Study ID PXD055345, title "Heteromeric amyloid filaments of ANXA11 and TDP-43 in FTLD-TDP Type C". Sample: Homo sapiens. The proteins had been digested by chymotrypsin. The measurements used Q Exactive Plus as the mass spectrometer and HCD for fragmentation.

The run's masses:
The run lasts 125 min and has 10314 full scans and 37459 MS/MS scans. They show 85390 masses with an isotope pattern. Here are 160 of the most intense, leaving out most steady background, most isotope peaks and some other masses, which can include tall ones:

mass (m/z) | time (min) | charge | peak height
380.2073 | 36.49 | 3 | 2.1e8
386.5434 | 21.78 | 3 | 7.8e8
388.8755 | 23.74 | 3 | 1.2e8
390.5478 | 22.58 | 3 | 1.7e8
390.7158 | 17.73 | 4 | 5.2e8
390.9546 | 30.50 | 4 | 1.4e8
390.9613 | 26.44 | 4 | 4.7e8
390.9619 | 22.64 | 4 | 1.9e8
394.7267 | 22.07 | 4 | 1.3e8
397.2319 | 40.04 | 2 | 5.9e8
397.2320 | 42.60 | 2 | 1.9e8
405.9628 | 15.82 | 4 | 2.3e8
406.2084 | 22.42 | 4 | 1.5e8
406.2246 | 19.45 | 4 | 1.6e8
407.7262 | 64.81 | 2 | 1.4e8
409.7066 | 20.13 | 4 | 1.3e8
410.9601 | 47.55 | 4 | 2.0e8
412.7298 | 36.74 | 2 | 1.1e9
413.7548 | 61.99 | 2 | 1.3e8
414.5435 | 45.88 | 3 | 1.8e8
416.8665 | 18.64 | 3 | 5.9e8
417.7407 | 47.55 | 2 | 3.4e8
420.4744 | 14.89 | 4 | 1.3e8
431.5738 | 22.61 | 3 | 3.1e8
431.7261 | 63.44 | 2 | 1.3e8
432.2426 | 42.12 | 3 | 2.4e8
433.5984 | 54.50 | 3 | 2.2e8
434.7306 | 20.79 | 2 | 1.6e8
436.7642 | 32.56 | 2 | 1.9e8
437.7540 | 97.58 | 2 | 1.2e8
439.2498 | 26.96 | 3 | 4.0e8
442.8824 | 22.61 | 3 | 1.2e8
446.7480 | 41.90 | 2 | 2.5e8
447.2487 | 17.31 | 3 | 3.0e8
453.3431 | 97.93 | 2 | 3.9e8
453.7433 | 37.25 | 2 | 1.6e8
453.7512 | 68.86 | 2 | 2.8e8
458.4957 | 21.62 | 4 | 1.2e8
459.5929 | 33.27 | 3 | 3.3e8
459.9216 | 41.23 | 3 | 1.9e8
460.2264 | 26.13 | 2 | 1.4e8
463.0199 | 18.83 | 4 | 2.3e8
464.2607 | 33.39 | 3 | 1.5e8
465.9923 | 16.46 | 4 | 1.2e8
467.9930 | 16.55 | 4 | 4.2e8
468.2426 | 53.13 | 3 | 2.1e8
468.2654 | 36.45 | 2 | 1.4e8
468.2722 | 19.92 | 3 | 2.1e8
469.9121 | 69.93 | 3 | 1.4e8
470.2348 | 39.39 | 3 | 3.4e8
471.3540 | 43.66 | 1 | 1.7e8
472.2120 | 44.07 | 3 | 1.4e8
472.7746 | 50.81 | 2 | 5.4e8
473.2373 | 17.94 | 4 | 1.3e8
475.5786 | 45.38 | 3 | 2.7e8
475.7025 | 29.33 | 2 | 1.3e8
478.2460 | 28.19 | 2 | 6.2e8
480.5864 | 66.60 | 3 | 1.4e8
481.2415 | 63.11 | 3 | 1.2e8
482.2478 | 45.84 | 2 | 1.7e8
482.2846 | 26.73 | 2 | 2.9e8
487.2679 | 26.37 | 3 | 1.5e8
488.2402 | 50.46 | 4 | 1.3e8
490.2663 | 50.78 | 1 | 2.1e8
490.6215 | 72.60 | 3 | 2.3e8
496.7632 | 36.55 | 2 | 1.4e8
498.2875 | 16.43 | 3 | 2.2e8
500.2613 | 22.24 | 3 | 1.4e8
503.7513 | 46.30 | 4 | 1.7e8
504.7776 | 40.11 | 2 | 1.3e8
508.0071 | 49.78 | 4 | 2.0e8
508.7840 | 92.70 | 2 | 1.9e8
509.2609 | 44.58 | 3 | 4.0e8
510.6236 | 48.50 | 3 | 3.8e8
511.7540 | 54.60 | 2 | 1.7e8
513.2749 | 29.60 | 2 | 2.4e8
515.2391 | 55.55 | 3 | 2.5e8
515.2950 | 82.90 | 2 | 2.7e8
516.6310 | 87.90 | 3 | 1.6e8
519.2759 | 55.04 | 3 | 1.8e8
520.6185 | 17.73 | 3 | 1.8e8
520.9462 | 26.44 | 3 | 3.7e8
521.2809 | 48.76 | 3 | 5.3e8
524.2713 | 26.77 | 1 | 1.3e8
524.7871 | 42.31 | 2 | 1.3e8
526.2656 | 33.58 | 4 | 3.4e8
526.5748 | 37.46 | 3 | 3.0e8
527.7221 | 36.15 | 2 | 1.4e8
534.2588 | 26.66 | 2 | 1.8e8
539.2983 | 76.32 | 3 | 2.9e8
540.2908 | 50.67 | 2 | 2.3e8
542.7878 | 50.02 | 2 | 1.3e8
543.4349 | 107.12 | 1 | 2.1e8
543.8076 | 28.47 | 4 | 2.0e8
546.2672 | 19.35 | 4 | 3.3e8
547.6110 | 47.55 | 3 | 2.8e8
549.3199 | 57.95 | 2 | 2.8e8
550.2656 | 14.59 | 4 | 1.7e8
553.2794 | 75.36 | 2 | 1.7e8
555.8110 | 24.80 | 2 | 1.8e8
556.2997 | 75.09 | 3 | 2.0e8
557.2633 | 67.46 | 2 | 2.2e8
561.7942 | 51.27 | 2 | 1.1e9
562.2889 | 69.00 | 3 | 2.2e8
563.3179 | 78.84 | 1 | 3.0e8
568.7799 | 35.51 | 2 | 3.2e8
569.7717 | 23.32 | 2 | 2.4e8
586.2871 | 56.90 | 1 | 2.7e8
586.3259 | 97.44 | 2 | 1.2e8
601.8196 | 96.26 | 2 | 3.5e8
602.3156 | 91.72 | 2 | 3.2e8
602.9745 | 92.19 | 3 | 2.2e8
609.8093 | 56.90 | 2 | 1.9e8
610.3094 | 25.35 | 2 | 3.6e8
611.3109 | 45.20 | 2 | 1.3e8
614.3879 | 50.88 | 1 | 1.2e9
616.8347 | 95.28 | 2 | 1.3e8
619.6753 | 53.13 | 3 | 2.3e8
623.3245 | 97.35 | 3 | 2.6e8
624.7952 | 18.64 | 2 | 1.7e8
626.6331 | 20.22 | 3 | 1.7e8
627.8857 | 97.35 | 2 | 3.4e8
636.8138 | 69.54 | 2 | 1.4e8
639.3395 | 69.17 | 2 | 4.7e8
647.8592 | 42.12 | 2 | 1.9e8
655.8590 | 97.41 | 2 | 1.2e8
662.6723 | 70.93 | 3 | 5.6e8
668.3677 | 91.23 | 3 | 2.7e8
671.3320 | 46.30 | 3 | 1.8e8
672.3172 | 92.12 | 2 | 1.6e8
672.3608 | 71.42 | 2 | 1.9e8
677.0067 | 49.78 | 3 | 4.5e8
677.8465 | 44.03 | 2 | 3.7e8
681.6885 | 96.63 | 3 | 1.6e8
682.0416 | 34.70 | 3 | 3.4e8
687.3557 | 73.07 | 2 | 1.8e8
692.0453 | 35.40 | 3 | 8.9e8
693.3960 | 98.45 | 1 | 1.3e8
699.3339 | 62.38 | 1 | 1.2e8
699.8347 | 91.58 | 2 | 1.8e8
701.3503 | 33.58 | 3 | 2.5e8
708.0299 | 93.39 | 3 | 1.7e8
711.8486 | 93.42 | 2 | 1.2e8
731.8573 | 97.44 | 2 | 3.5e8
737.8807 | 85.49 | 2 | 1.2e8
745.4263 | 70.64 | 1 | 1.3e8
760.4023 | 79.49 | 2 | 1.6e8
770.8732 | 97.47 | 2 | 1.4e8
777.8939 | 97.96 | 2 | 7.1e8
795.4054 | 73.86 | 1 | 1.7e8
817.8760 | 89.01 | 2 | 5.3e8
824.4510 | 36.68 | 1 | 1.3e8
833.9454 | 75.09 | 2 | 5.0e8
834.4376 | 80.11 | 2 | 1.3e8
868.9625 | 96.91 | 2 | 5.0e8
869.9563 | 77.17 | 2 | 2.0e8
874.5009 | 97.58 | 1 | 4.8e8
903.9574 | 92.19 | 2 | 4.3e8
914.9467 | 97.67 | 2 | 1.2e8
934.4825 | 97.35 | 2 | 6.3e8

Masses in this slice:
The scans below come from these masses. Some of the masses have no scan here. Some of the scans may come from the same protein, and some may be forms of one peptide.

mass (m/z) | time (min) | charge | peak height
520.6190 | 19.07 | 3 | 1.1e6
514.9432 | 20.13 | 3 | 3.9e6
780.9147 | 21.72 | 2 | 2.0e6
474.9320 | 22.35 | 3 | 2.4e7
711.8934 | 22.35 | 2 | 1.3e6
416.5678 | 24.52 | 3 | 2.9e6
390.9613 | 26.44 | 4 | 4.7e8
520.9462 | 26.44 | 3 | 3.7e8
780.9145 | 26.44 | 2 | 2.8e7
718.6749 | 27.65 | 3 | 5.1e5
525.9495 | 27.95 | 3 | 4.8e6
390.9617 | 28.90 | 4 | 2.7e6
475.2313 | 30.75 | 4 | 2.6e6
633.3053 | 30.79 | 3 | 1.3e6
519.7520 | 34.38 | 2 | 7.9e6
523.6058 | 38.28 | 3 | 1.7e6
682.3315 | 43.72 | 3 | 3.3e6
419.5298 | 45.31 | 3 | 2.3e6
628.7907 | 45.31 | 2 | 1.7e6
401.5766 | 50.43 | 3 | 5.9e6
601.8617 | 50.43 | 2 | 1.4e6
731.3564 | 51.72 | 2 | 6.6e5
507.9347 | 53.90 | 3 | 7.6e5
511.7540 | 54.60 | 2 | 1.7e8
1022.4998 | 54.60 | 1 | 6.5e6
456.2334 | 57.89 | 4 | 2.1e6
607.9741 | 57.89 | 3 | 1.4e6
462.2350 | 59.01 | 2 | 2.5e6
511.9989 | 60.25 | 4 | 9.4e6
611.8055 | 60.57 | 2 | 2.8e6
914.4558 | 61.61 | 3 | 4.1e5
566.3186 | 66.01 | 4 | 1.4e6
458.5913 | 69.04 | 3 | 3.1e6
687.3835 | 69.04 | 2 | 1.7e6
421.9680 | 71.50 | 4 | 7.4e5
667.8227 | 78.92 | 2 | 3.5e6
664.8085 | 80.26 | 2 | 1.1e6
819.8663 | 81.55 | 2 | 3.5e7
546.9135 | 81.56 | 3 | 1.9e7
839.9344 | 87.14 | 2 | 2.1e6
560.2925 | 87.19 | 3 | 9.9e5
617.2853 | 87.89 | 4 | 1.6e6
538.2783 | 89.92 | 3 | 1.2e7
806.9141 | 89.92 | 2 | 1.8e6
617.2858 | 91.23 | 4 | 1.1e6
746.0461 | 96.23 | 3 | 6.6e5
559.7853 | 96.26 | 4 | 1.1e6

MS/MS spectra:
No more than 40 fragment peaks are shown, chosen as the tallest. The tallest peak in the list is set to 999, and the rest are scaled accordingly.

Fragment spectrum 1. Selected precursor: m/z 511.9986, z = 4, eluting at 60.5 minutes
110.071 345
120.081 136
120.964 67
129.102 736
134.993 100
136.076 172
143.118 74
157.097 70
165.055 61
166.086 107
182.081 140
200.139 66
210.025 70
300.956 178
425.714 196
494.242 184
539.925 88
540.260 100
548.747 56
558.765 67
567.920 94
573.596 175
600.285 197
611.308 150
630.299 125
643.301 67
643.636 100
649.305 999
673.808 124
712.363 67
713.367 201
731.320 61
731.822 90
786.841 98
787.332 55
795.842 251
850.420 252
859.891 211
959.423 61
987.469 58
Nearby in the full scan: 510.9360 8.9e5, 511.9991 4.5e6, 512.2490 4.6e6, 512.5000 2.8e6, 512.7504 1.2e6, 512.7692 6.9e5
Fragment matches: y1 at 166.086 | y5 at 713.367 | y6 at 850.420 | y6 2+ at 425.714 | y7 at 987.469 | y7 2+ at 494.242 | y8 2+ at 558.765 | y10 2+ at 673.808 | y11 2+ at 731.320 | y12 2+ at 795.842 | y13 2+ at 859.891 | y13 3+ at 573.596 | y15 3+ at 630.299 | y16 3+ at 649.305 | b2 at 157.097 | y12-H2O 2+ at 786.841 | y12-NH3 2+ at 787.332 | a2 at 129.102 | immonium H at 110.071 | immonium F at 120.081 | immonium Y at 136.076 | y11 2+ isotope at 731.822
Leading candidate: VGGIKEDTEEHHLRDYF
ID confidence: 99%
Also possible: none found

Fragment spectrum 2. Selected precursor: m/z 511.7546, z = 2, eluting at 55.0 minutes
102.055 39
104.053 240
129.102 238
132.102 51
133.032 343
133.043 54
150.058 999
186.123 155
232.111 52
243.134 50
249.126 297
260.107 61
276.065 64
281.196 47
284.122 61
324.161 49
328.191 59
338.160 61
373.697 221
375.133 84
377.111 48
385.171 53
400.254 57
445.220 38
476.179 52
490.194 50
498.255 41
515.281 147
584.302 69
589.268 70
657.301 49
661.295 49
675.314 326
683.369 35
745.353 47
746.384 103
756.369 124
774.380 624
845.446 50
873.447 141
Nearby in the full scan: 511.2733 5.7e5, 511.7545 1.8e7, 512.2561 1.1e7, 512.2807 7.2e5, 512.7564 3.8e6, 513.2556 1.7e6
Fragment matches: y1 at 150.058 | y2 at 249.126 | b2 at 186.123 | b4 at 400.254 | b5 at 515.281 | b6 at 675.314 | b6 2+ at 338.160 | b7 at 774.380 | b8 at 873.447 | b3-H2O at 281.196 | b5-NH3 at 498.255 | b6-H2O at 657.301 | b7-H2O at 756.369 | a7 at 746.384 | internal C(cam)V-CO at 232.111 | internal C(cam)V at 260.107 | internal DC(cam) at 276.065 | internal DC(cam)V at 375.133 | internal TDC(cam) at 377.111 | internal TDC(cam)V at 476.179 | internal LTDC(cam) at 490.194 | immonium M at 104.053 | immonium C(cam) at 133.043
Leading candidate: GKLTDC(cam)VVM
ID confidence: 99%
Also possible: none found

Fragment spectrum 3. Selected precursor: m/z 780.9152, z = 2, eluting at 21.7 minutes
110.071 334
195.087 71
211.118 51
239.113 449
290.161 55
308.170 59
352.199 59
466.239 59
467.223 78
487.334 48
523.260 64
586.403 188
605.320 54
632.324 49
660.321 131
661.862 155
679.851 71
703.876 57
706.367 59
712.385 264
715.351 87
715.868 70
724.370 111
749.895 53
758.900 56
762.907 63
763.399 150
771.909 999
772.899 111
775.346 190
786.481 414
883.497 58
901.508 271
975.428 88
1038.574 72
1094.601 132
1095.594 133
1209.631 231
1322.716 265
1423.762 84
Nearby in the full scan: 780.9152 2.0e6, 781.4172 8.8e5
Fragment matches: y4 at 487.334 | y5 at 586.403 | y7 at 786.481 | y8 at 901.508 | y9 at 1038.574 | y10 at 1095.594 | y11 at 1209.631 | y11 2+ at 605.320 | y12 at 1322.716 | y12 2+ at 661.862 | y13 at 1423.762 | y13 2+ at 712.385 | b2 at 239.113 | b3 at 352.199 | b4 at 466.239 | b5 at 523.260 | b6 at 660.321 | b7 at 775.346 | b9 at 975.428 | b12 2+ at 679.851 | y8-H2O at 883.497 | y13-NH3 2+ at 703.876 | b13-H2O 2+ at 706.367 | a2 at 211.118 | a6 at 632.324 | precursor-H2O 2+ at 771.909 | internal GH at 195.087 | immonium H at 110.071
Leading candidate: HTINGHN(deam)AEVRKAL
ID confidence: 99%
Also possible: none found

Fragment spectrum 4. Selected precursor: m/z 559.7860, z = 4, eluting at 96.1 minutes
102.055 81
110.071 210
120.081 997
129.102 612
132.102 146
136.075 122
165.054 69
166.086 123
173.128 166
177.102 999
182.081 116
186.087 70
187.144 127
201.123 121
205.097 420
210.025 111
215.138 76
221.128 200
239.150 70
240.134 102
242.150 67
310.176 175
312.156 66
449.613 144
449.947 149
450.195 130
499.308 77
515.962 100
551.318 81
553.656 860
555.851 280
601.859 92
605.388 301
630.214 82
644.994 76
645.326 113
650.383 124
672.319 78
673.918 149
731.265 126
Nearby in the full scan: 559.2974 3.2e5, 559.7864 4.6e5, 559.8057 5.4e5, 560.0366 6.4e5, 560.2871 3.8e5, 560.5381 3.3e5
Fragment matches: y1 at 182.081 | y2 at 310.176 | y4 at 551.318 | y5 at 650.383 | y10 2+ at 601.859 | y16 3+ at 644.994 | b2 at 205.097 | a2 at 177.102 | internal VT-CO at 173.128 | internal VT at 201.123 | internal LQ at 242.150 | internal DPV at 312.156 | immonium H at 110.071 | immonium F at 120.081 | immonium Y at 136.075 | y16 3+ isotope at 645.326
Leading candidate: GFVTFDDHDPVDKIVLQKY
ID confidence: 90%
Also possible: none found

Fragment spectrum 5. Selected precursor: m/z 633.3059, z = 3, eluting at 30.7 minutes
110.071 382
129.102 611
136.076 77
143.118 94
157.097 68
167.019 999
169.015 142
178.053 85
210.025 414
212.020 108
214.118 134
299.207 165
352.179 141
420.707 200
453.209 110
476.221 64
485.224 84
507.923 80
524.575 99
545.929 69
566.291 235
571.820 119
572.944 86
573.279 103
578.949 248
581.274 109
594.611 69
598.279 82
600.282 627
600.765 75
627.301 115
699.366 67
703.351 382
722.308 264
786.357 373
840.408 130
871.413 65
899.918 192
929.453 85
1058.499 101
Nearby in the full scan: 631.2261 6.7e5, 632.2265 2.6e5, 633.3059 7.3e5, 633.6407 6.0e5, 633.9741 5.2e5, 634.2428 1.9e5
Compared with scan 1, the neutral mass is about 147.07 Da lighter. Shared peaks include scan 1's b2. Shifted by that mass, divided by the ion's charge: that scan's y5 to 566.291 (y4 here), y6 to 703.351 (y5 here), y6 2+ to 352.179 (y5 2+ here), y7 to 840.408 (y6 here), y7 2+ to 420.707 (y6 2+ here).
Fragment matches: y3 at 453.209 | y4 at 566.291 | y5 at 703.351 | y5 2+ at 352.179 | y6 at 840.408 | y6 2+ at 420.707 | y7 2+ at 485.224 | y11 2+ at 722.308 | y12 2+ at 786.357 | y14 2+ at 871.413 | y14 3+ at 581.274 | y15 2+ at 899.918 | y15 3+ at 600.282 | b2 at 157.097 | b3 at 214.118 | b7 at 699.366 | b9 at 929.453 | b10 at 1058.499 | b11 2+ at 598.279 | y7-H2O 2+ at 476.221 | a2 at 129.102 | precursor-H2O 3+ at 627.301 | internal GIK at 299.207 | immonium H at 110.071 | immonium Y at 136.076
Leading candidate: VGGIKEDTEEHHLRDY
ID confidence: 99%
Also possible: none found

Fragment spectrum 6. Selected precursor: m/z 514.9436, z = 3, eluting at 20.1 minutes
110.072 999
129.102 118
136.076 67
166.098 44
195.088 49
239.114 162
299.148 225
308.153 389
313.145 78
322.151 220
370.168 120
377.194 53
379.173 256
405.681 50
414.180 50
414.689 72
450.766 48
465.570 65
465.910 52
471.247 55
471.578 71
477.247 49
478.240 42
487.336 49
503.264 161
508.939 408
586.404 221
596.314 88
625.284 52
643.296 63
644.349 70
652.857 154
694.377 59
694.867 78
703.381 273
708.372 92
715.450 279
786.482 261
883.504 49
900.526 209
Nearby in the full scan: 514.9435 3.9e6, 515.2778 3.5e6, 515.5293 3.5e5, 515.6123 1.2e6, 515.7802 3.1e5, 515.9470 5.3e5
Compared with scan 3, the neutral mass is about 18.01 Da lighter. Recurring here: that scan's b2, y4, y5 and y7. Shifted by that mass, divided by the ion's charge: scan 3's y11 2+ to 596.314, y12 2+ to 652.857, y13 2+ to 703.381.
Fragment matches: y4 at 487.336 | y5 at 586.404 | y6 at 715.450 | y7 at 786.482 | y8 at 900.526 | y8 2+ at 450.766 | y11 2+ at 596.314 | y12 2+ at 652.857 | y13 2+ at 703.381 | b2 at 239.114 | b6 at 643.296 | b6 2+ at 322.151 | b7 2+ at 379.173 | b8 2+ at 414.689 | y8-NH3 at 883.504 | y12-NH3 2+ at 644.349 | y13-H2O 2+ at 694.377 | y13-NH3 2+ at 694.867 | b6-H2O at 625.284 | b6-H2O 2+ at 313.145 | b7-H2O 2+ at 370.168 | precursor-H2O 3+ at 508.939 | internal GH at 195.088 | immonium H at 110.072
Leading candidate: HTIN(-nh3)GHNAEVRKAL
ID confidence: 70%
Also possible: none found

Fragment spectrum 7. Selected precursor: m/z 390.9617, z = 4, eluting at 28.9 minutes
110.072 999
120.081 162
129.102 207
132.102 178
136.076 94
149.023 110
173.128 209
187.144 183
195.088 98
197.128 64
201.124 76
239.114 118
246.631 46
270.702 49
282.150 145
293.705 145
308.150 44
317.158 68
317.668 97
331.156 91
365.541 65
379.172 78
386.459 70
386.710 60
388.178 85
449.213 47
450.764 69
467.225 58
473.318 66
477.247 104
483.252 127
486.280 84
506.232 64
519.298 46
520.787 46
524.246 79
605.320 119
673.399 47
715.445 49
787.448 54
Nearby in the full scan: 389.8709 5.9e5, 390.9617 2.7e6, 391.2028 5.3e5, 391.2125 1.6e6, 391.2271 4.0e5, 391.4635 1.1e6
Fragment matches: y1 at 132.102 | y5 2+ at 293.705 | y6 at 715.445 | y8 2+ at 450.764 | y9 2+ at 519.298 | y10 3+ at 365.541 | y11 2+ at 605.320 | b2 at 239.114 | b4 at 467.225 | b5 at 524.246 | b6 2+ at 331.156 | b7 2+ at 388.178 | b13 3+ at 477.247 | b4-H2O at 449.213 | b5-H2O at 506.232 | b7-H2O 2+ at 379.172 | precursor-H2O 4+ at 386.459 | internal GH at 195.088 | immonium H at 110.072 | precursor-H2O 4+ isotope at 386.710
Leading candidate: HTIN(deam)GHNAEVRKAL
ID confidence: 99%
Also possible: none found

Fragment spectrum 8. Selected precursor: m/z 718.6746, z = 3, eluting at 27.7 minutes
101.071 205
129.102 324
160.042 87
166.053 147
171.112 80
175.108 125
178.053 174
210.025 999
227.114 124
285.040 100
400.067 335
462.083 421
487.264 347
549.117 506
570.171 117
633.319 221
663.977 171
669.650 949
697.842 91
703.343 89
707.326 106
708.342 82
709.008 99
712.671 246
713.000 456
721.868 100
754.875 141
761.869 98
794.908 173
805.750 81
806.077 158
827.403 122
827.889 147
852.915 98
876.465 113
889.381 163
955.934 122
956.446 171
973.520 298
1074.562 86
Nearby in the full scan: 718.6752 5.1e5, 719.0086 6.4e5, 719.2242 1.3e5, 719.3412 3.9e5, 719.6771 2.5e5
Fragment matches: y7 at 708.342 | y12 2+ at 633.319 | y13 2+ at 697.842 | y14 2+ at 761.869 | y17 2+ at 955.934 | b7 at 889.381 | b2-NH3 at 227.114 | precursor-H2O 3+ at 712.671 | precursor-NH3 3+ at 713.000 | immonium Q at 101.071
Leading candidate: SRQEMQEVQSSRSGR(me)GGNF
ID confidence: 35%
Also possible: none found

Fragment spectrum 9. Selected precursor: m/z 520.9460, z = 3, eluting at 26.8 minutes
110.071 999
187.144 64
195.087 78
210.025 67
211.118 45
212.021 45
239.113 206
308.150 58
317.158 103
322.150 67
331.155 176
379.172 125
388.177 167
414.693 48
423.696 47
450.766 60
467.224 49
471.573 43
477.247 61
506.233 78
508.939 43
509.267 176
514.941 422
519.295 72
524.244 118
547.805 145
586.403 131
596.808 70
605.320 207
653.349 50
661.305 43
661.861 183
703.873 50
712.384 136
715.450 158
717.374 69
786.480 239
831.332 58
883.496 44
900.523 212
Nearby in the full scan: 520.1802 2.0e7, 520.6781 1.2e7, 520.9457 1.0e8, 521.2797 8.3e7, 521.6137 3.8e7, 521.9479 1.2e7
The same neutral mass as scan 3, in a different charge state, but 5 min later. A modification may sit on another residue here, which would move the fragments between the two sites. Recurring here: that scan's b2, y5, y7, y11 2+, y12 2+ and y13 2+.
Fragment matches: y5 at 586.403 | y6 at 715.450 | y7 at 786.480 | y8 at 900.523 | y8 2+ at 450.766 | y9 2+ at 519.295 | y10 2+ at 547.805 | y11 2+ at 605.320 | y12 2+ at 661.861 | y13 2+ at 712.384 | b2 at 239.113 | b4 at 467.224 | b5 at 524.244 | b6 at 661.305 | b6 2+ at 331.155 | b7 2+ at 388.177 | b8 2+ at 423.696 | y8-NH3 at 883.496 | y11-NH3 2+ at 596.808 | y12-NH3 2+ at 653.349 | y13-NH3 2+ at 703.873 | b5-H2O at 506.233 | b6-H2O 2+ at 322.150 | b7-H2O 2+ at 379.172 | b8-H2O 2+ at 414.693 | a2 at 211.118 | precursor-H2O 3+ at 514.941 | internal GH at 195.087 | immonium H at 110.071
Leading candidate: HTIN(deam)GHNAEVRKAL
ID confidence: 99%
Also possible: none found

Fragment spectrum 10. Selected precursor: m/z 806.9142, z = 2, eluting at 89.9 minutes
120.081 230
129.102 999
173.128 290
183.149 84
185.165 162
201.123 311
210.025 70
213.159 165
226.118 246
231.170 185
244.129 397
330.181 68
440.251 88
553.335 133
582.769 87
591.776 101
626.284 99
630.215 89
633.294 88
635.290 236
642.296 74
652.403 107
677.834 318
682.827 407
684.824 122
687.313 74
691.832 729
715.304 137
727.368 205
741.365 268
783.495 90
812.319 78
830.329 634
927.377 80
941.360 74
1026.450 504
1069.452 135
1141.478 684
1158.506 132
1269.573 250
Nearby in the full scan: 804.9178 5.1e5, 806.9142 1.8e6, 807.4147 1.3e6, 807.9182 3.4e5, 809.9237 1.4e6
Fragment matches: y2 at 231.170 | y7 at 783.495 | b2 at 201.123 | b6 at 715.304 | b7 at 830.329 | b8 at 927.377 | b9 at 1026.450 | b10 at 1141.478 | b11 at 1269.573 | b11 2+ at 635.290 | b12 2+ at 691.832 | b13 2+ at 741.365 | y2-H2O at 213.159 | b3-H2O at 330.181 | b7-H2O at 812.319 | b11-H2O 2+ at 626.284 | b12-H2O 2+ at 682.827 | a2 at 173.128 | a6 at 687.313 | internal DK at 244.129 | internal PVDK at 440.251 | internal PVDKI at 553.335 | internal PVDKIV at 652.403 | immonium F at 120.081
Leading candidate: VTFDDHDPVDKIVL
ID confidence: 99%
Also possible: none found

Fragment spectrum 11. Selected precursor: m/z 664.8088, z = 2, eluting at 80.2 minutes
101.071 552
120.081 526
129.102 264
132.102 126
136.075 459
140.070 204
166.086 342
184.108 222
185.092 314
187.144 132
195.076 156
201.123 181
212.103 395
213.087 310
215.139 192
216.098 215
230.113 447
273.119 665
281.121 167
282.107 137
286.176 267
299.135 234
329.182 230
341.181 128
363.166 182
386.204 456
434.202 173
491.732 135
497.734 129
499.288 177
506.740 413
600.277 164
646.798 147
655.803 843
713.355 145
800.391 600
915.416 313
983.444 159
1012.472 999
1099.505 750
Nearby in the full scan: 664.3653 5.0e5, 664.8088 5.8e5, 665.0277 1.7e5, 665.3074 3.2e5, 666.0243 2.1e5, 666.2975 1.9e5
Fragment matches: y1 at 166.086 | y4 at 600.277 | y5 at 713.355 | y6 at 800.391 | y7 at 915.416 | y8 at 1012.472 | y8 2+ at 506.740 | y9 at 1099.505 | b2 at 230.113 | y8-H2O 2+ at 497.734 | b2-H2O at 212.103 | b2-NH3 at 213.087 | b3-H2O at 299.135 | b9-NH3 at 983.444 | b9-H2O 2+ at 491.732 | a1 at 101.071 | precursor-H2O 2+ at 655.803 | internal SP at 185.092 | internal SL at 201.123 | immonium F at 120.081 | immonium Y at 136.075
Leading candidate: QTSPDSLRDYF
ID confidence: 99%
Also possible: none found

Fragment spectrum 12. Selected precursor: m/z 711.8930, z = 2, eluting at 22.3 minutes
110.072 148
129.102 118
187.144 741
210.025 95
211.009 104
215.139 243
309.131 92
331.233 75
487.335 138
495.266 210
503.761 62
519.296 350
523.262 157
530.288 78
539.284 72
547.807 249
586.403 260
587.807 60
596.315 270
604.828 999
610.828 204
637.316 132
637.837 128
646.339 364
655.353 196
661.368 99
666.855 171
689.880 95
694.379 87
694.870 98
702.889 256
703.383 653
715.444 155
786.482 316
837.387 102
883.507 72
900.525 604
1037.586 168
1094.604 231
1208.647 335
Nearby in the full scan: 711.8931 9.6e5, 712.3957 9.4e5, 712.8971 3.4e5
Compared with scan 3, this peptide measures about 138.04 Da lighter. Shared peaks include that scan's y4, y5 and y7. Moved by the same mass, divided by the ion's charge: scan 3's b9 to 837.387 (b8 here), b12 2+ to 610.828 (b11 2+ here), y9 to 900.525 (y8 here).
Fragment matches: y3 at 331.233 | y4 at 487.335 | y5 at 586.403 | y6 at 715.444 | y7 at 786.482 | y8 at 900.525 | y9 at 1037.586 | y9 2+ at 519.296 | y10 at 1094.604 | y10 2+ at 547.807 | y11 at 1208.647 | y11 2+ at 604.828 | y12 2+ at 661.368 | b2 at 215.139 | b5 at 523.262 | b8 at 837.387 | b11 2+ at 610.828 | y8-NH3 at 883.507 | y11-NH3 2+ at 596.315 | b12-NH3 2+ at 637.837 | a2 at 187.144 | a5 at 495.266 | precursor-H2O 2+ at 702.889 | precursor-NH3 2+ at 703.383 | internal NGH at 309.131 | immonium H at 110.072
Leading candidate: TINGHNAEVRKAL
ID confidence: 99%
Also possible: none found

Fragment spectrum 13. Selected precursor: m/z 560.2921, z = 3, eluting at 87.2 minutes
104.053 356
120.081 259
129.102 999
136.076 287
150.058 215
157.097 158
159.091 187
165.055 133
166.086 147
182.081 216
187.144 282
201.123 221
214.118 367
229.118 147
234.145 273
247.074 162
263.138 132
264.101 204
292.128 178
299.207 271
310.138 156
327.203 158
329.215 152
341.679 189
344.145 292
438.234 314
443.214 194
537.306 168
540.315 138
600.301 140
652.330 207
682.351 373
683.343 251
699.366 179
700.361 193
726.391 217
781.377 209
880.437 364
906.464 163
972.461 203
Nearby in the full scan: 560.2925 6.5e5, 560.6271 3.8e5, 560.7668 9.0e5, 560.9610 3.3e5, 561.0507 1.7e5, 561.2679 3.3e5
Fragment matches: y1 at 182.081 | y2 at 310.138 | y3 at 438.234 | y4 at 537.306 | y5 at 652.330 | y6 at 781.377 | y7 at 880.437 | b2 at 157.097 | b3 at 214.118 | b4 at 327.203 | b8 at 700.361 | y2-H2O at 292.128 | b8-H2O at 682.351 | b8-NH3 at 683.343 | a2 at 129.102 | a4 at 299.207 | internal LS at 201.123 | internal VE at 229.118 | internal VED at 344.145 | internal VVED at 443.214 | immonium Y at 136.076
Leading candidate: VGGLSANTVVEDVKQY
ID confidence: 99%
Also possible: none found

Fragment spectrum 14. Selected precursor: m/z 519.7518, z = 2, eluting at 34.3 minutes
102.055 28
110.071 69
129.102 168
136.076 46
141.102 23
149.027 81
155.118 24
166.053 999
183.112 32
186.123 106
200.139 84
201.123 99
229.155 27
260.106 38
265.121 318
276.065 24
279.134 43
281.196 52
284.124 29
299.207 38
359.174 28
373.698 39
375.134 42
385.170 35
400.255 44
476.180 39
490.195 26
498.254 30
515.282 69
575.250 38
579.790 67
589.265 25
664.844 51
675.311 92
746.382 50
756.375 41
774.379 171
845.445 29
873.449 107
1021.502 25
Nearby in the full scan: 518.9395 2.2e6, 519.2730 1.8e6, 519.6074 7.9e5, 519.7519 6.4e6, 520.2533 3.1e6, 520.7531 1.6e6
Against scan 2, this peptide measures about 15.99 Da heavier. Recurring here: scan 2's b2, b4, b5, b6, b7 and b8. Moved by the same mass: scan 2's y1 to 166.053, y2 to 265.121.
Fragment matches: y1 at 166.053 | y2 at 265.121 | b2 at 186.123 | b3 at 299.207 | b4 at 400.255 | b5 at 515.282 | b6 at 675.311 | b7 at 774.379 | b8 at 873.449 | y1-CH4SO at 102.055 | y2-CH4SO at 201.123 | y5-CH4SO at 575.250 | b3-H2O at 281.196 | b5-NH3 at 498.254 | b7-H2O at 756.375 | a7 at 746.382 | internal C(cam)V at 260.106 | internal DC(cam) at 276.065 | internal C(cam)VV at 359.174 | internal DC(cam)V at 375.134 | internal TDC(cam)V at 476.180 | internal LTDC(cam) at 490.195
Leading candidate: GKLTDC(cam)VVM(ox)
ID confidence: 99%
Also possible: none found

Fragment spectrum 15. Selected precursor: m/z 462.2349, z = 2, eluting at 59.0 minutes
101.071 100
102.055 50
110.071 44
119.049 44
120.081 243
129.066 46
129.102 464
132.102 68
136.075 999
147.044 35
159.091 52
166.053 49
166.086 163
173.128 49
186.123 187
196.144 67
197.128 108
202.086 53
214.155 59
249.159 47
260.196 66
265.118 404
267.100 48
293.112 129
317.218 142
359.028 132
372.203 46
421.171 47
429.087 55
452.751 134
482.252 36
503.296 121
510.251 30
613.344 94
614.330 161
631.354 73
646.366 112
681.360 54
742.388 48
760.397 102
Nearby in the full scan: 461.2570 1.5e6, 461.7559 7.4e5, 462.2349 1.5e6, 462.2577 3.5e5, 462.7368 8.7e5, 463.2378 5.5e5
Fragment matches: y1 at 132.102 | y2 at 260.196 | y3 at 317.218 | y4 at 503.296 | y5 at 631.354 | y6 at 760.397 | b2 at 293.112 | b3 at 421.171 | y5-NH3 at 614.330 | y6-H2O at 742.388 | a2 at 265.118 | internal GK at 186.123 | internal WGK at 372.203 | immonium Q at 101.071 | immonium E at 102.055 | immonium Y at 136.075 | immonium W at 159.091
Leading candidate: YEQWGKL
ID confidence: 99%
Also possible: none found

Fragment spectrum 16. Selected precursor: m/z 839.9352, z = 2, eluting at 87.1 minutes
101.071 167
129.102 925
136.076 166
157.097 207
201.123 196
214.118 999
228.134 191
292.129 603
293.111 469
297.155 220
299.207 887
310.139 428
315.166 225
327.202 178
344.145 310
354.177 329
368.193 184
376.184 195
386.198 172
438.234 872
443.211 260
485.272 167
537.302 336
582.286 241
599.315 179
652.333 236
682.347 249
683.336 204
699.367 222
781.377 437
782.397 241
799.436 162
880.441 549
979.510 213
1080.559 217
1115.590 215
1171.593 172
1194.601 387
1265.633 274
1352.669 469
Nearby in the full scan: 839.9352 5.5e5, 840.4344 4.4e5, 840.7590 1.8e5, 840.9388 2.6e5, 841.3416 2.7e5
Same neutral mass as scan 13, in a different charge state and at about the same time. Recurring here: scan 13's b3, b4, y2, y3, y4, y5, y6 and y7.
Fragment matches: y2 at 310.139 | y3 at 438.234 | y4 at 537.302 | y5 at 652.333 | y6 at 781.377 | y7 at 880.441 | y8 at 979.510 | y9 at 1080.559 | y10 at 1194.601 | y11 at 1265.633 | y12 at 1352.669 | b2 at 157.097 | b3 at 214.118 | b4 at 327.202 | b6 at 485.272 | b7 at 599.315 | b9 at 799.436 | y2-H2O at 292.129 | y2-NH3 at 293.111 | b7-NH3 at 582.286 | b8-H2O at 682.347 | b8-NH3 at 683.336 | b9-NH3 at 782.397 | a2 at 129.102 | a4 at 299.207 | internal LS at 201.123 | internal GGL at 228.134 | internal NTV-H2O at 297.155 | internal NTV at 315.166 | internal VED at 344.145 | internal VVED at 443.211 | immonium Q at 101.071 | immonium Y at 136.076
Leading candidate: VGGLSANTVVEDVKQY
ID confidence: 99%
Also possible: none found

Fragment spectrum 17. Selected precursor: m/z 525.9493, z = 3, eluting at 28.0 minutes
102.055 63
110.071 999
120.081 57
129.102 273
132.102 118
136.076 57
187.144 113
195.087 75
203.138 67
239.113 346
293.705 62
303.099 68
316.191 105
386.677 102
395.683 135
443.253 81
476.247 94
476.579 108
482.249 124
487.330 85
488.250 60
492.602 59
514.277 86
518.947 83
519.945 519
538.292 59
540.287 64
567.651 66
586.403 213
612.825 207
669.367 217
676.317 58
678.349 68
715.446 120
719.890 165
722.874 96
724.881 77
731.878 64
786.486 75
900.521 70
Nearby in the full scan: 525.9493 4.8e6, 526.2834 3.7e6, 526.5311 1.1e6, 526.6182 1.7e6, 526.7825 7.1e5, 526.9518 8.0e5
Against scan 7, the neutral mass is about 15.01 Da heavier. Recurring here: scan 7's b2, y1, y5 2+ and y6. Moved by the same mass, divided by the ion's charge: that scan's b7 2+ to 395.683, y11 2+ to 612.825.
Fragment matches: y1 at 132.102 | y2 at 203.138 | y4 at 487.330 | y5 at 586.403 | y5 2+ at 293.705 | y6 at 715.446 | y7 at 786.486 | y8 at 900.521 | y11 2+ at 612.825 | y12 2+ at 669.367 | y13 2+ at 719.890 | b2 at 239.113 | b6 at 676.317 | b7 2+ at 395.683 | b13 2+ at 722.874 | b7-H2O 2+ at 386.677 | b12-H2O 2+ at 678.349 | precursor-H2O 3+ at 519.945 | immonium E at 102.055 | immonium H at 110.071
Leading candidate: HTINGH(ox)NAEVRKAL
ID confidence: 70%
Also possible: none found

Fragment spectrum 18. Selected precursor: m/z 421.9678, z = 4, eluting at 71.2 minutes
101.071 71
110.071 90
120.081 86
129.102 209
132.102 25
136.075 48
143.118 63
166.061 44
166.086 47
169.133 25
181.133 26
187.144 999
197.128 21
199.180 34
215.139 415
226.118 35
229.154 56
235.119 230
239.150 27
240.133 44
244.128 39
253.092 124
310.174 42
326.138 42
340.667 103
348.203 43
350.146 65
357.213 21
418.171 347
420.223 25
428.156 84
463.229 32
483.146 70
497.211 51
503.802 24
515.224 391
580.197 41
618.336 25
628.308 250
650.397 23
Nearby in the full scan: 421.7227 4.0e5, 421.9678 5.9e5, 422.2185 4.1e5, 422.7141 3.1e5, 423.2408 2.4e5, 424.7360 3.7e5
Fragment matches: y2 at 310.174 | y5 at 650.397 | y8 2+ at 503.802 | b4 at 483.146 | b5 at 580.197 | y3-H2O at 420.223 | immonium Q at 101.071 | immonium H at 110.071 | immonium Y at 136.075
Leading candidate: DDHDPVDKIVLQKY
ID confidence: 90%
Also possible: none found

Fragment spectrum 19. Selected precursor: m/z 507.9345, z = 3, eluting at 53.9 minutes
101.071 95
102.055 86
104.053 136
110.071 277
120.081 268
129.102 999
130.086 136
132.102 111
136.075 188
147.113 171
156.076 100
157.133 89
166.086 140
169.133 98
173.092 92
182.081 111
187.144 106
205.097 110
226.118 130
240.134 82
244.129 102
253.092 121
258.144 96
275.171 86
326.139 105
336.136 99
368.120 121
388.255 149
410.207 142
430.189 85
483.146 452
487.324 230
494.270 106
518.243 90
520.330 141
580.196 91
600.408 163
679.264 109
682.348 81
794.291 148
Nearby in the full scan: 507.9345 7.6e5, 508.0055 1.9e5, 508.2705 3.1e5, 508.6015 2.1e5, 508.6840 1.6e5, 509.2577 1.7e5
Compared with scan 18, the neutral mass is about 163.06 Da lighter. The peaks in common include scan 18's b4 and b5. Moved by the same mass: scan 18's y2 to 147.113 (y1 here), y5 to 487.324 (y4 here).
Fragment matches: y1 at 147.113 | y2 at 275.171 | y3 at 388.255 | y4 at 487.324 | y5 at 600.408 | y9 2+ at 520.330 | b3 at 368.120 | b4 at 483.146 | b5 at 580.196 | b6 at 679.264 | b7 at 794.291 | b9 2+ at 518.243 | y1-H2O at 129.102 | y1-NH3 at 130.086 | y2-NH3 at 258.144 | immonium Q at 101.071 | immonium H at 110.071
Leading candidate: DDHDPVDKIVLQK
ID confidence: 99%
Also possible: none found

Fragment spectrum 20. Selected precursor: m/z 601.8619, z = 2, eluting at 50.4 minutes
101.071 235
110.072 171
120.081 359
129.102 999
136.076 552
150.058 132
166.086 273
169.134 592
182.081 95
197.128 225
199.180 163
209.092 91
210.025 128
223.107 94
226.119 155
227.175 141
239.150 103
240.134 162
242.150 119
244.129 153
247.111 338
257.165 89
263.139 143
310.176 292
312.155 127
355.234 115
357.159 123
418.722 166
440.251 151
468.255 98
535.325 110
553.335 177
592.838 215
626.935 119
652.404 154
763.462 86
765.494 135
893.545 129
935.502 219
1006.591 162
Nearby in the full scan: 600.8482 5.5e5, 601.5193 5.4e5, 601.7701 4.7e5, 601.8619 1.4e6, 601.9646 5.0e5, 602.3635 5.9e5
Fragment matches: y1 at 182.081 | y2 at 310.176 | y8 at 1006.591 | b2 at 197.128 | b3 at 312.155 | b4 at 440.251 | b5 at 553.335 | b6 at 652.404 | b7 at 765.494 | b8 at 893.545 | b5-H2O at 535.325 | a2 at 169.134 | immonium Q at 101.071 | immonium Y at 136.076
Leading candidate: PVDKIVLQKY
ID confidence: 99%
Also possible: none found

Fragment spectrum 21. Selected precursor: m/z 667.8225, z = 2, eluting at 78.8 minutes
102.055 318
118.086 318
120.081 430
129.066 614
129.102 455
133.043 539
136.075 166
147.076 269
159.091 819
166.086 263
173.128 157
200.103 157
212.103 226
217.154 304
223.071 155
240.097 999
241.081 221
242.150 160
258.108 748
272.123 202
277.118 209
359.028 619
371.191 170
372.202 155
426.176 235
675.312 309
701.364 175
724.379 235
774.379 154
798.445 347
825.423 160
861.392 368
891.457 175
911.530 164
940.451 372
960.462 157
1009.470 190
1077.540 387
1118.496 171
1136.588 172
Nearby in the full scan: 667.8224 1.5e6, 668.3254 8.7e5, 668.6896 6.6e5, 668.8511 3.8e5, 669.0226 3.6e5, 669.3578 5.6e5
Fragment matches: y1 at 118.086 | y2 at 217.154 | y8 at 891.457 | y9 at 1077.540 | b2 at 258.108 | b9 at 1118.496 | b2-H2O at 240.097 | b2-NH3 at 241.081 | b3-H2O at 426.176 | b6-H2O at 724.379 | b7-H2O at 825.423 | b8-H2O at 940.451 | a1 at 102.055 | internal WGK at 372.202 | immonium C(cam) at 133.043 | immonium W at 159.091
Leading candidate: EQWGKLTDC(cam)VV
ID confidence: 90%
Also possible: none found

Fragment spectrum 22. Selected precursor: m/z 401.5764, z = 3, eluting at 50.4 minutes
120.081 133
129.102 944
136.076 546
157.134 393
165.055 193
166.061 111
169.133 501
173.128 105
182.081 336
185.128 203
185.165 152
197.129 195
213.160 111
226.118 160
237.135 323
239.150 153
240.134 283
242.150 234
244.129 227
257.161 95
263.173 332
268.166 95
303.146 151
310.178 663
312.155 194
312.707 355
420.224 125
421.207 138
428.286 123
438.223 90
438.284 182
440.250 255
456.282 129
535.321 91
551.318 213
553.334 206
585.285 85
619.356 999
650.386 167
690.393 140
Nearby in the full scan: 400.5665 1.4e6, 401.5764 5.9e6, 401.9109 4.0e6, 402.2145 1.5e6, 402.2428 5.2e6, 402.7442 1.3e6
The same neutral mass as scan 20, at another charge and at about the same time. Recurring here: that scan's b2, b3, b4, b5, y1 and y2.
Fragment matches: y1 at 182.081 | y2 at 310.178 | y4 at 551.318 | y5 at 650.386 | b2 at 197.129 | b3 at 312.155 | b4 at 440.250 | b5 at 553.334 | y3-H2O at 420.224 | y3-NH3 at 421.207 | b5-H2O at 535.321 | b5-H2O 2+ at 268.166 | a2 at 169.133 | internal VDKI at 456.282 | immonium Y at 136.076
Leading candidate: PVDKIVLQKY
ID confidence: 99%
Also possible: none found

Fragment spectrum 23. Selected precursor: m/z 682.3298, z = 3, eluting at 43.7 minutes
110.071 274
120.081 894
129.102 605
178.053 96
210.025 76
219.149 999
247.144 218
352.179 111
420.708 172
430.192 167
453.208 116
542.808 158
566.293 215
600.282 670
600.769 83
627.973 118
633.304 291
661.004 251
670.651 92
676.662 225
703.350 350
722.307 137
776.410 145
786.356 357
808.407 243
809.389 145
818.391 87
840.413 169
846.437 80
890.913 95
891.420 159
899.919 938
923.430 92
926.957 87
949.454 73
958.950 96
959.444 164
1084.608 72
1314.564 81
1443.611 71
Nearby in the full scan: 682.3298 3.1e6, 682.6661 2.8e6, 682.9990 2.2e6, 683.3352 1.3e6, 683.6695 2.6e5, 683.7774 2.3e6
Relative to scan 5, the neutral mass is about 147.07 Da heavier. The peaks in common include scan 5's y5, y5 2+, y6, y6 2+, y11 2+, y12 2+, y15 2+ and y15 3+. Shifted by that mass: scan 5's b7 to 846.437 (b8 here).
Fragment matches: y3 at 453.208 | y4 at 566.293 | y5 at 703.350 | y5 2+ at 352.179 | y6 at 840.413 | y6 2+ at 420.708 | y10 at 1314.564 | y11 at 1443.611 | y11 2+ at 722.307 | y12 2+ at 786.356 | y15 2+ at 899.919 | y15 3+ at 600.282 | y16 2+ at 949.454 | y16 3+ at 633.304 | b2 at 247.144 | b8 at 846.437 | y15-H2O 2+ at 890.913 | a2 at 219.149 | immonium H at 110.071 | immonium F at 120.081 | y15-H2O 2+ isotope at 891.420
Leading candidate: FVGGIKEDTEEHHLRDY
ID confidence: 99%
Also possible: none found

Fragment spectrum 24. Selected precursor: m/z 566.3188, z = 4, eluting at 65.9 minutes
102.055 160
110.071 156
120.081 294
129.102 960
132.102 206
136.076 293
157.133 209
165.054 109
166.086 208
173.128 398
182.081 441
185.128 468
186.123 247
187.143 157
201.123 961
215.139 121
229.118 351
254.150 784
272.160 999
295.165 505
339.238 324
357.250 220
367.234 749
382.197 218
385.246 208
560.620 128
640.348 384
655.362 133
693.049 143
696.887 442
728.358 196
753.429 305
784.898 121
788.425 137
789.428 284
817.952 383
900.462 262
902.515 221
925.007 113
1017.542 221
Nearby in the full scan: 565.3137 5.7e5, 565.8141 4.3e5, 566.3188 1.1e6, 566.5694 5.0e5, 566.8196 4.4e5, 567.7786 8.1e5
Fragment matches: y1 at 166.086 | y11 2+ at 640.348 | y12 2+ at 696.887 | y13 2+ at 753.429 | y14 2+ at 817.952 | y17 3+ at 655.362 | y18 3+ at 693.049 | b2 at 186.123 | immonium E at 102.055 | immonium F at 120.081
Leading candidate: GKIDTIEIITDRQSGKKRGF
ID confidence: 90%
Also possible: none found

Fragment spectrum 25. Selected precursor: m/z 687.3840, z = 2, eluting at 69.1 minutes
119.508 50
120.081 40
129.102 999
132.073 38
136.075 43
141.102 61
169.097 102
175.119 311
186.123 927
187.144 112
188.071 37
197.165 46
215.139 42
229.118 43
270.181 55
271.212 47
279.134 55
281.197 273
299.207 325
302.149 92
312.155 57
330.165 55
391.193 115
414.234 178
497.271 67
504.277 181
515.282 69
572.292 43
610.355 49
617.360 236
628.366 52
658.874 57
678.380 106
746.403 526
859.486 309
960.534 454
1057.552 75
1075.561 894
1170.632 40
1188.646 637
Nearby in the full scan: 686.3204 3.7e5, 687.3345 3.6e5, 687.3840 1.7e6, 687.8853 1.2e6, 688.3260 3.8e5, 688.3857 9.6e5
Fragment matches: y1 at 175.119 | y3 at 391.193 | y4 at 504.277 | y5 at 617.360 | y6 at 746.403 | y7 at 859.486 | y8 at 960.534 | y9 at 1075.561 | y10 at 1188.646 | y11 2+ at 658.874 | b2 at 186.123 | b3 at 299.207 | b4 at 414.234 | b5 at 515.282 | b6 at 628.366 | y9-H2O at 1057.552 | y10-H2O at 1170.632 | b2-NH3 at 169.097 | b3-H2O at 281.197 | b5-H2O at 497.271 | b6-H2O at 610.355 | a3 at 271.212 | precursor-H2O 2+ at 678.380 | internal TI-CO at 187.144 | internal TI at 215.139 | internal ID at 229.118 | internal IDT-H2O at 312.155 | internal IDT at 330.165
Leading candidate: GKIDTIEIITDR
ID confidence: 99%
Also possible: none found

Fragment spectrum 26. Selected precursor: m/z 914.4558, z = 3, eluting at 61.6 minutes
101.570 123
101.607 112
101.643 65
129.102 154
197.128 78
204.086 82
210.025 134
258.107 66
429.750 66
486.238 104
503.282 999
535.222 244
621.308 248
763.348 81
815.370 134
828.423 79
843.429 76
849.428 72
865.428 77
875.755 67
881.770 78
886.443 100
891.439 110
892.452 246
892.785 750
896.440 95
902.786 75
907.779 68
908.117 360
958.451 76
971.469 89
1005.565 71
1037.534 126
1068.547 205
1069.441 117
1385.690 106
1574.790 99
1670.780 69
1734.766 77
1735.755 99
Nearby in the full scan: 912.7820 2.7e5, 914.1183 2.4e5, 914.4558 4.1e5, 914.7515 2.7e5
Fragment matches: y9 at 1005.565 | y9 2+ at 503.282 | y15 2+ at 891.439 | b2 at 258.107 | b7 at 843.429 | b8 at 958.451 | b14 at 1734.766 | b14-CH4SO at 1670.780 | precursor-CH4SO 3+ at 892.452 | precursor-H2O 3+ at 907.779 | precursor-NH3 3+ at 908.117 | precursor-CH4SO 3+ isotope at 892.785 | b14 isotope at 1735.755
Leading candidate: EQWGKLTDC(cam)VVM(ox)RDPASKRSRGF via the M+2 peak
ID confidence: 60%
Also possible: none found

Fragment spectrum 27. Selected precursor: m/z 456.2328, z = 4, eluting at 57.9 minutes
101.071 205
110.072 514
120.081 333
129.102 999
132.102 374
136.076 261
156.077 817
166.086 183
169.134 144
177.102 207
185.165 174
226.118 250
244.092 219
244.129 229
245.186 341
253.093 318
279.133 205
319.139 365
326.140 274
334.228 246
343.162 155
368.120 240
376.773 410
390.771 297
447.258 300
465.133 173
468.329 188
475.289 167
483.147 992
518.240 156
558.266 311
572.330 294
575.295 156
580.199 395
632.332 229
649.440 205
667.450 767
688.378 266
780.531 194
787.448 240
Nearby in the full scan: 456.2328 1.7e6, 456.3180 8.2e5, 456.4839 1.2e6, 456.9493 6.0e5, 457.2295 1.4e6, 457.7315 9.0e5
Relative to scan 18, this peptide measures about 137.06 Da heavier. The peaks in common include scan 18's b4 and b5. Shifted by that mass, divided by the ion's charge: that scan's y5 to 787.448 (y6 here), y8 2+ to 572.330 (y9 2+ here).
Fragment matches: y1 at 156.077 | y2 at 319.139 | y4 at 575.295 | y5 at 688.378 | y6 at 787.448 | y9 2+ at 572.330 | y11 3+ at 447.258 | b3 at 368.120 | b4 at 483.147 | b5 at 580.199 | b9 2+ at 518.240 | y4-NH3 at 558.266 | b4-H2O at 465.133 | internal DK at 244.129 | internal DH at 253.093 | immonium Q at 101.071 | immonium H at 110.072 | immonium Y at 136.076
Leading candidate: DDHDPVDKIVLQKYH
ID confidence: 99%
Also possible: none found

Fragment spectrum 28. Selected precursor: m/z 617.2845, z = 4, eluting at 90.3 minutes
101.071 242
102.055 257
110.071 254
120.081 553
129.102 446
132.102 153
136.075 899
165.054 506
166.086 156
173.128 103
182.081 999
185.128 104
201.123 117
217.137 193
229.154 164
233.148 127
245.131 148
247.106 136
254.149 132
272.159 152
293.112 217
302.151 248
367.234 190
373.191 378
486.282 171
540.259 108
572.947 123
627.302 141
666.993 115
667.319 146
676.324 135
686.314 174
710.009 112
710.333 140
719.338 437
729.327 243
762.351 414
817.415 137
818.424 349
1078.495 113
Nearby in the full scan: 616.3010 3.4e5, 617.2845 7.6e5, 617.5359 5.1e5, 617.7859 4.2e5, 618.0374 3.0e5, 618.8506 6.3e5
Fragment matches: y1 at 182.081 | b15 3+ at 572.947 | b16 3+ at 627.302 | b17 3+ at 676.324 | b18 2+ at 1078.495 | b18 3+ at 719.338 | b19 3+ at 762.351 | y2-H2O at 293.112 | a2 at 129.102 | immonium E at 102.055 | immonium H at 110.071 | immonium F at 120.081 | immonium Y at 136.075
Leading candidate: VGGIKEDTEEHHLRDYFEEY
ID confidence: 90%
Also possible: none found

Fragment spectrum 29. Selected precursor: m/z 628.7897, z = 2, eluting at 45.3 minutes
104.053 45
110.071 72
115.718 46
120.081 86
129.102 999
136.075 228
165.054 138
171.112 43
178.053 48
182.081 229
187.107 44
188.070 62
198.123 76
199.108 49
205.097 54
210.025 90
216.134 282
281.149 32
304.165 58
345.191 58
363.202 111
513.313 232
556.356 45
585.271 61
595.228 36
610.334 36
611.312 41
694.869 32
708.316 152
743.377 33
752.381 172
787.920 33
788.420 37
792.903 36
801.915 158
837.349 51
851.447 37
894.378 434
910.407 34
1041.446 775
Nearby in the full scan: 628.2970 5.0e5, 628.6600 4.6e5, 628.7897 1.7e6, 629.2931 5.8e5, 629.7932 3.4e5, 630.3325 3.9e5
Fragment matches: y4 at 595.228 | y5 at 708.316 | y6 at 837.349 | y7 at 894.378 | y8 at 1041.446 | y9 2+ at 585.271 | b2 at 216.134 | b3 at 363.202 | b2-H2O at 198.123 | b2-NH3 at 199.108 | b3-H2O at 345.191 | internal FG at 205.097 | immonium M at 104.053 | immonium F at 120.081
Leading candidate: SKFGEIREC(cam)M
ID confidence: 99%
Also possible: none found

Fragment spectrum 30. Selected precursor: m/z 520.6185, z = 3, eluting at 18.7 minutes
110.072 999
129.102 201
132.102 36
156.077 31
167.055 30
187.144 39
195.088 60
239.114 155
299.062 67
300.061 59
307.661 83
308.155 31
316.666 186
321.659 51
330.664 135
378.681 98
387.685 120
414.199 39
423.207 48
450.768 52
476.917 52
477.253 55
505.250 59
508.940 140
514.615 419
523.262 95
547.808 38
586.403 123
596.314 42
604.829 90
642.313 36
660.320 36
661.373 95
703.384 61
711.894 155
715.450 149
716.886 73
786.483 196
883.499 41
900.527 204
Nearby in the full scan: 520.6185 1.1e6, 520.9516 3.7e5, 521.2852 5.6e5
Against scan 3, this peptide measures about 0.98 Da lighter. Recurring here: that scan's b2, b5, b6, y5 and y7. Moved by the same mass, divided by the ion's charge: scan 3's y8 to 900.527, y11 2+ to 604.829, y12 2+ to 661.373, y13 2+ to 711.894.
Fragment matches: y1 at 132.102 | y5 at 586.403 | y6 at 715.450 | y7 at 786.483 | y8 at 900.527 | y8 2+ at 450.768 | y10 2+ at 547.808 | y11 2+ at 604.829 | y12 2+ at 661.373 | y13 2+ at 711.894 | b2 at 239.114 | b5 at 523.262 | b6 at 660.320 | b6 2+ at 330.664 | b7 2+ at 387.685 | b8 2+ at 423.207 | y8-NH3 at 883.499 | y11-NH3 2+ at 596.314 | y13-NH3 2+ at 703.384 | b5-H2O at 505.250 | b6-H2O at 642.313 | b6-H2O 2+ at 321.659 | b7-H2O 2+ at 378.681 | b8-H2O 2+ at 414.199 | precursor-H2O 3+ at 514.615 | internal GH at 195.088 | immonium H at 110.072
Leading candidate: HTINGHNAEVRKAL
ID confidence: 99%
Also possible: none found

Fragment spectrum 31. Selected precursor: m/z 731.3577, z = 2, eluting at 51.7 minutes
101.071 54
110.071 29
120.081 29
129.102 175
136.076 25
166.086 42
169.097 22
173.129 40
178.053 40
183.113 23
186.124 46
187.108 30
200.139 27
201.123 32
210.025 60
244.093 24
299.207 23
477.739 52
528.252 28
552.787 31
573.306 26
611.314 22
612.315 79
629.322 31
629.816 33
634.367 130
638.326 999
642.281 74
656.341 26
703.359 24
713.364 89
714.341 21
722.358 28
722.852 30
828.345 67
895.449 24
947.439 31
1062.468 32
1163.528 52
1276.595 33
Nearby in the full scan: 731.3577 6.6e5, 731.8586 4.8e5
Fragment matches: y2 at 187.108 | y8 at 947.439 | y9 at 1062.468 | y11 at 1276.595 | b2 at 186.124 | b3 at 299.207 | b2-NH3 at 169.097 | precursor-H2O 2+ at 722.358 | precursor-NH3 2+ at 722.852
Leading candidate: GKLTDC(cam)VVMRDPA
ID confidence: 85%
Also possible: none found

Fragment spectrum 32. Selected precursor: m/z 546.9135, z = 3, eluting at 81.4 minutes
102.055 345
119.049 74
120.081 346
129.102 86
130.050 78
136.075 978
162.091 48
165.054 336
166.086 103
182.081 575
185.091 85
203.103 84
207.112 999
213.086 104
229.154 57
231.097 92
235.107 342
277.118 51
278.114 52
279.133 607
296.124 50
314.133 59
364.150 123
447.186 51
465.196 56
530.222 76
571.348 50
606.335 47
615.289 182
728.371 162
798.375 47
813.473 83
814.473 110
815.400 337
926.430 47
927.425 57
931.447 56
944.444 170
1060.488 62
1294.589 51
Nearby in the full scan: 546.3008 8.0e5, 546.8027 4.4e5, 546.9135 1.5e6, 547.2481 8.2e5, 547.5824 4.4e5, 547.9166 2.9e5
Fragment matches: y1 at 182.081 | y4 at 615.289 | y5 at 728.371 | y6 at 815.400 | y7 at 944.444 | b2 at 235.107 | b3 at 364.150 | b4 at 465.196 | b11 at 1294.589 | y6-NH3 at 798.375 | y7-H2O at 926.430 | y7-NH3 at 927.425 | b4-H2O at 447.186 | a2 at 207.112 | internal TT-H2O at 185.091 | internal TT at 203.103 | internal ET-H2O at 213.086 | internal ET at 231.097 | internal FE at 277.118 | internal NY at 278.114 | immonium E at 102.055 | immonium F at 120.081 | immonium Y at 136.075
Leading candidate: SFETTEESLRNYY
ID confidence: 99%
Also possible: none found

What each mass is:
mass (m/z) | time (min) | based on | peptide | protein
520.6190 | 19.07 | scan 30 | HTINGHNAEVRKAL | HNRNPA2B1
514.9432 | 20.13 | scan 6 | HTIN(-nh3)GHNAEVRKAL (uncertain) | HNRNPA2B1, if the peptide is right
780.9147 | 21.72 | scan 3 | HTINGHN(deam)AEVRKAL | HNRNPA2B1
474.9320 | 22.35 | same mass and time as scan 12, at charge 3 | TINGHNAEVRKAL | HNRNPA2B1
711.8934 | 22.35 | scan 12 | TINGHNAEVRKAL | HNRNPA2B1
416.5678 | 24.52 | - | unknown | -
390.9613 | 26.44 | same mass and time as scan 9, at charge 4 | HTIN(deam)GHNAEVRKAL | HNRNPA2B1
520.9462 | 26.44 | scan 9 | HTIN(deam)GHNAEVRKAL | HNRNPA2B1
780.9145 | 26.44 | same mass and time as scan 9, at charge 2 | HTIN(deam)GHNAEVRKAL | HNRNPA2B1
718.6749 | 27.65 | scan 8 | SRQEMQEVQSSRSGR(me)GGNF (only a guess) | HNRNPA2B1, if the peptide is right
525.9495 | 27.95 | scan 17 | HTINGH(ox)NAEVRKAL (uncertain) | HNRNPA2B1, if the peptide is right
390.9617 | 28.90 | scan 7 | HTIN(deam)GHNAEVRKAL | HNRNPA2B1
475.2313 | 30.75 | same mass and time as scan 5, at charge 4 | VGGIKEDTEEHHLRDY | HNRNPA2B1 (or a close relative)
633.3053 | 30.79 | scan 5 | VGGIKEDTEEHHLRDY | HNRNPA2B1 (or a close relative)
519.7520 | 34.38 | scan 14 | GKLTDC(cam)VVM(ox) | HNRNPA2B1
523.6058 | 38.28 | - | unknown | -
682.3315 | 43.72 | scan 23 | FVGGIKEDTEEHHLRDY | HNRNPA2B1 (or a close relative)
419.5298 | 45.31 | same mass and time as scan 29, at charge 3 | SKFGEIREC(cam)M | MSI2
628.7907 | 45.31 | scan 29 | SKFGEIREC(cam)M | MSI2
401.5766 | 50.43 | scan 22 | PVDKIVLQKY | HNRNPA2B1
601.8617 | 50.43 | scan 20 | PVDKIVLQKY | HNRNPA2B1
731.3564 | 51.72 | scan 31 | GKLTDC(cam)VVMRDPA | HNRNPA2B1
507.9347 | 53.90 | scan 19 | DDHDPVDKIVLQK | HNRNPA2B1
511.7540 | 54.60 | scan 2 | GKLTDC(cam)VVM | HNRNPA2B1
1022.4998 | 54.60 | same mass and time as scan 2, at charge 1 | GKLTDC(cam)VVM | HNRNPA2B1
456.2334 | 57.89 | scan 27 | DDHDPVDKIVLQKYH | HNRNPA2B1
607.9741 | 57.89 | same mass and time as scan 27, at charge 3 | DDHDPVDKIVLQKYH | HNRNPA2B1
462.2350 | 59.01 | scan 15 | YEQWGKL | HNRNPA2B1
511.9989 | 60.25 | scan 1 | VGGIKEDTEEHHLRDYF | HNRNPA2B1 (or a close relative)
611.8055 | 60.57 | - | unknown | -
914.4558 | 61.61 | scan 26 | EQWGKLTDC(cam)VVM(ox)RDPASKRSRGF via the M+2 peak (uncertain) | HNRNPA2B1, if the peptide is right
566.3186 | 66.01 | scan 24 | GKIDTIEIITDRQSGKKRGF | HNRNPA2B1
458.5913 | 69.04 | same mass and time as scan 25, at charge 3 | GKIDTIEIITDR | HNRNPA2B1
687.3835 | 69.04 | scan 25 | GKIDTIEIITDR | HNRNPA2B1
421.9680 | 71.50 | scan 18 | DDHDPVDKIVLQKY | HNRNPA2B1
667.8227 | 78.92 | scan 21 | EQWGKLTDC(cam)VV | HNRNPA2B1
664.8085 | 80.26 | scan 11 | QTSPDSLRDYF | MSI2
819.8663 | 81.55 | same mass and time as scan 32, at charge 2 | SFETTEESLRNYY | HNRNPA2B1
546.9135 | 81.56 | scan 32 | SFETTEESLRNYY | HNRNPA2B1
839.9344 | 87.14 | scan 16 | VGGLSANTVVEDVKQY | MSI2
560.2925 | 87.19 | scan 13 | VGGLSANTVVEDVKQY | MSI2
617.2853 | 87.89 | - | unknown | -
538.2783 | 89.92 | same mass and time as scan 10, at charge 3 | VTFDDHDPVDKIVL | HNRNPA2B1
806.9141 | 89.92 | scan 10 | VTFDDHDPVDKIVL | HNRNPA2B1
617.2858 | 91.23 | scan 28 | VGGIKEDTEEHHLRDYFEEY | HNRNPA2B1
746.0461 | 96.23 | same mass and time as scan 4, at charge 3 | GFVTFDDHDPVDKIVLQKY | HNRNPA2B1
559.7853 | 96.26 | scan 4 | GFVTFDDHDPVDKIVLQKY | HNRNPA2B1

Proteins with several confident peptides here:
- Scans 1, 2, 3, 4, 5, 7, 9, 10, 12, 14, 15, 18, 19, 20, 21, 22, 23, 24, 25, 27, 28, 30, 31 and 32: 19 peptides of Heterogeneous nuclear ribonucleoproteins A2/B1 (HNRNPA2B1, P22626). These scans cover residues 29-57 and 115-188 of its 353 residues. 3 of the peptides could also come from a close relative. Scans 6, 8, 17 and 26 may belong here too.
- Scans 11, 13, 16 and 29: 3 peptides of RNA-binding protein Musashi homolog 2 (MSI2, Q96DH6). These scans cover residues 31-51 and 114-129 of its 328 residues.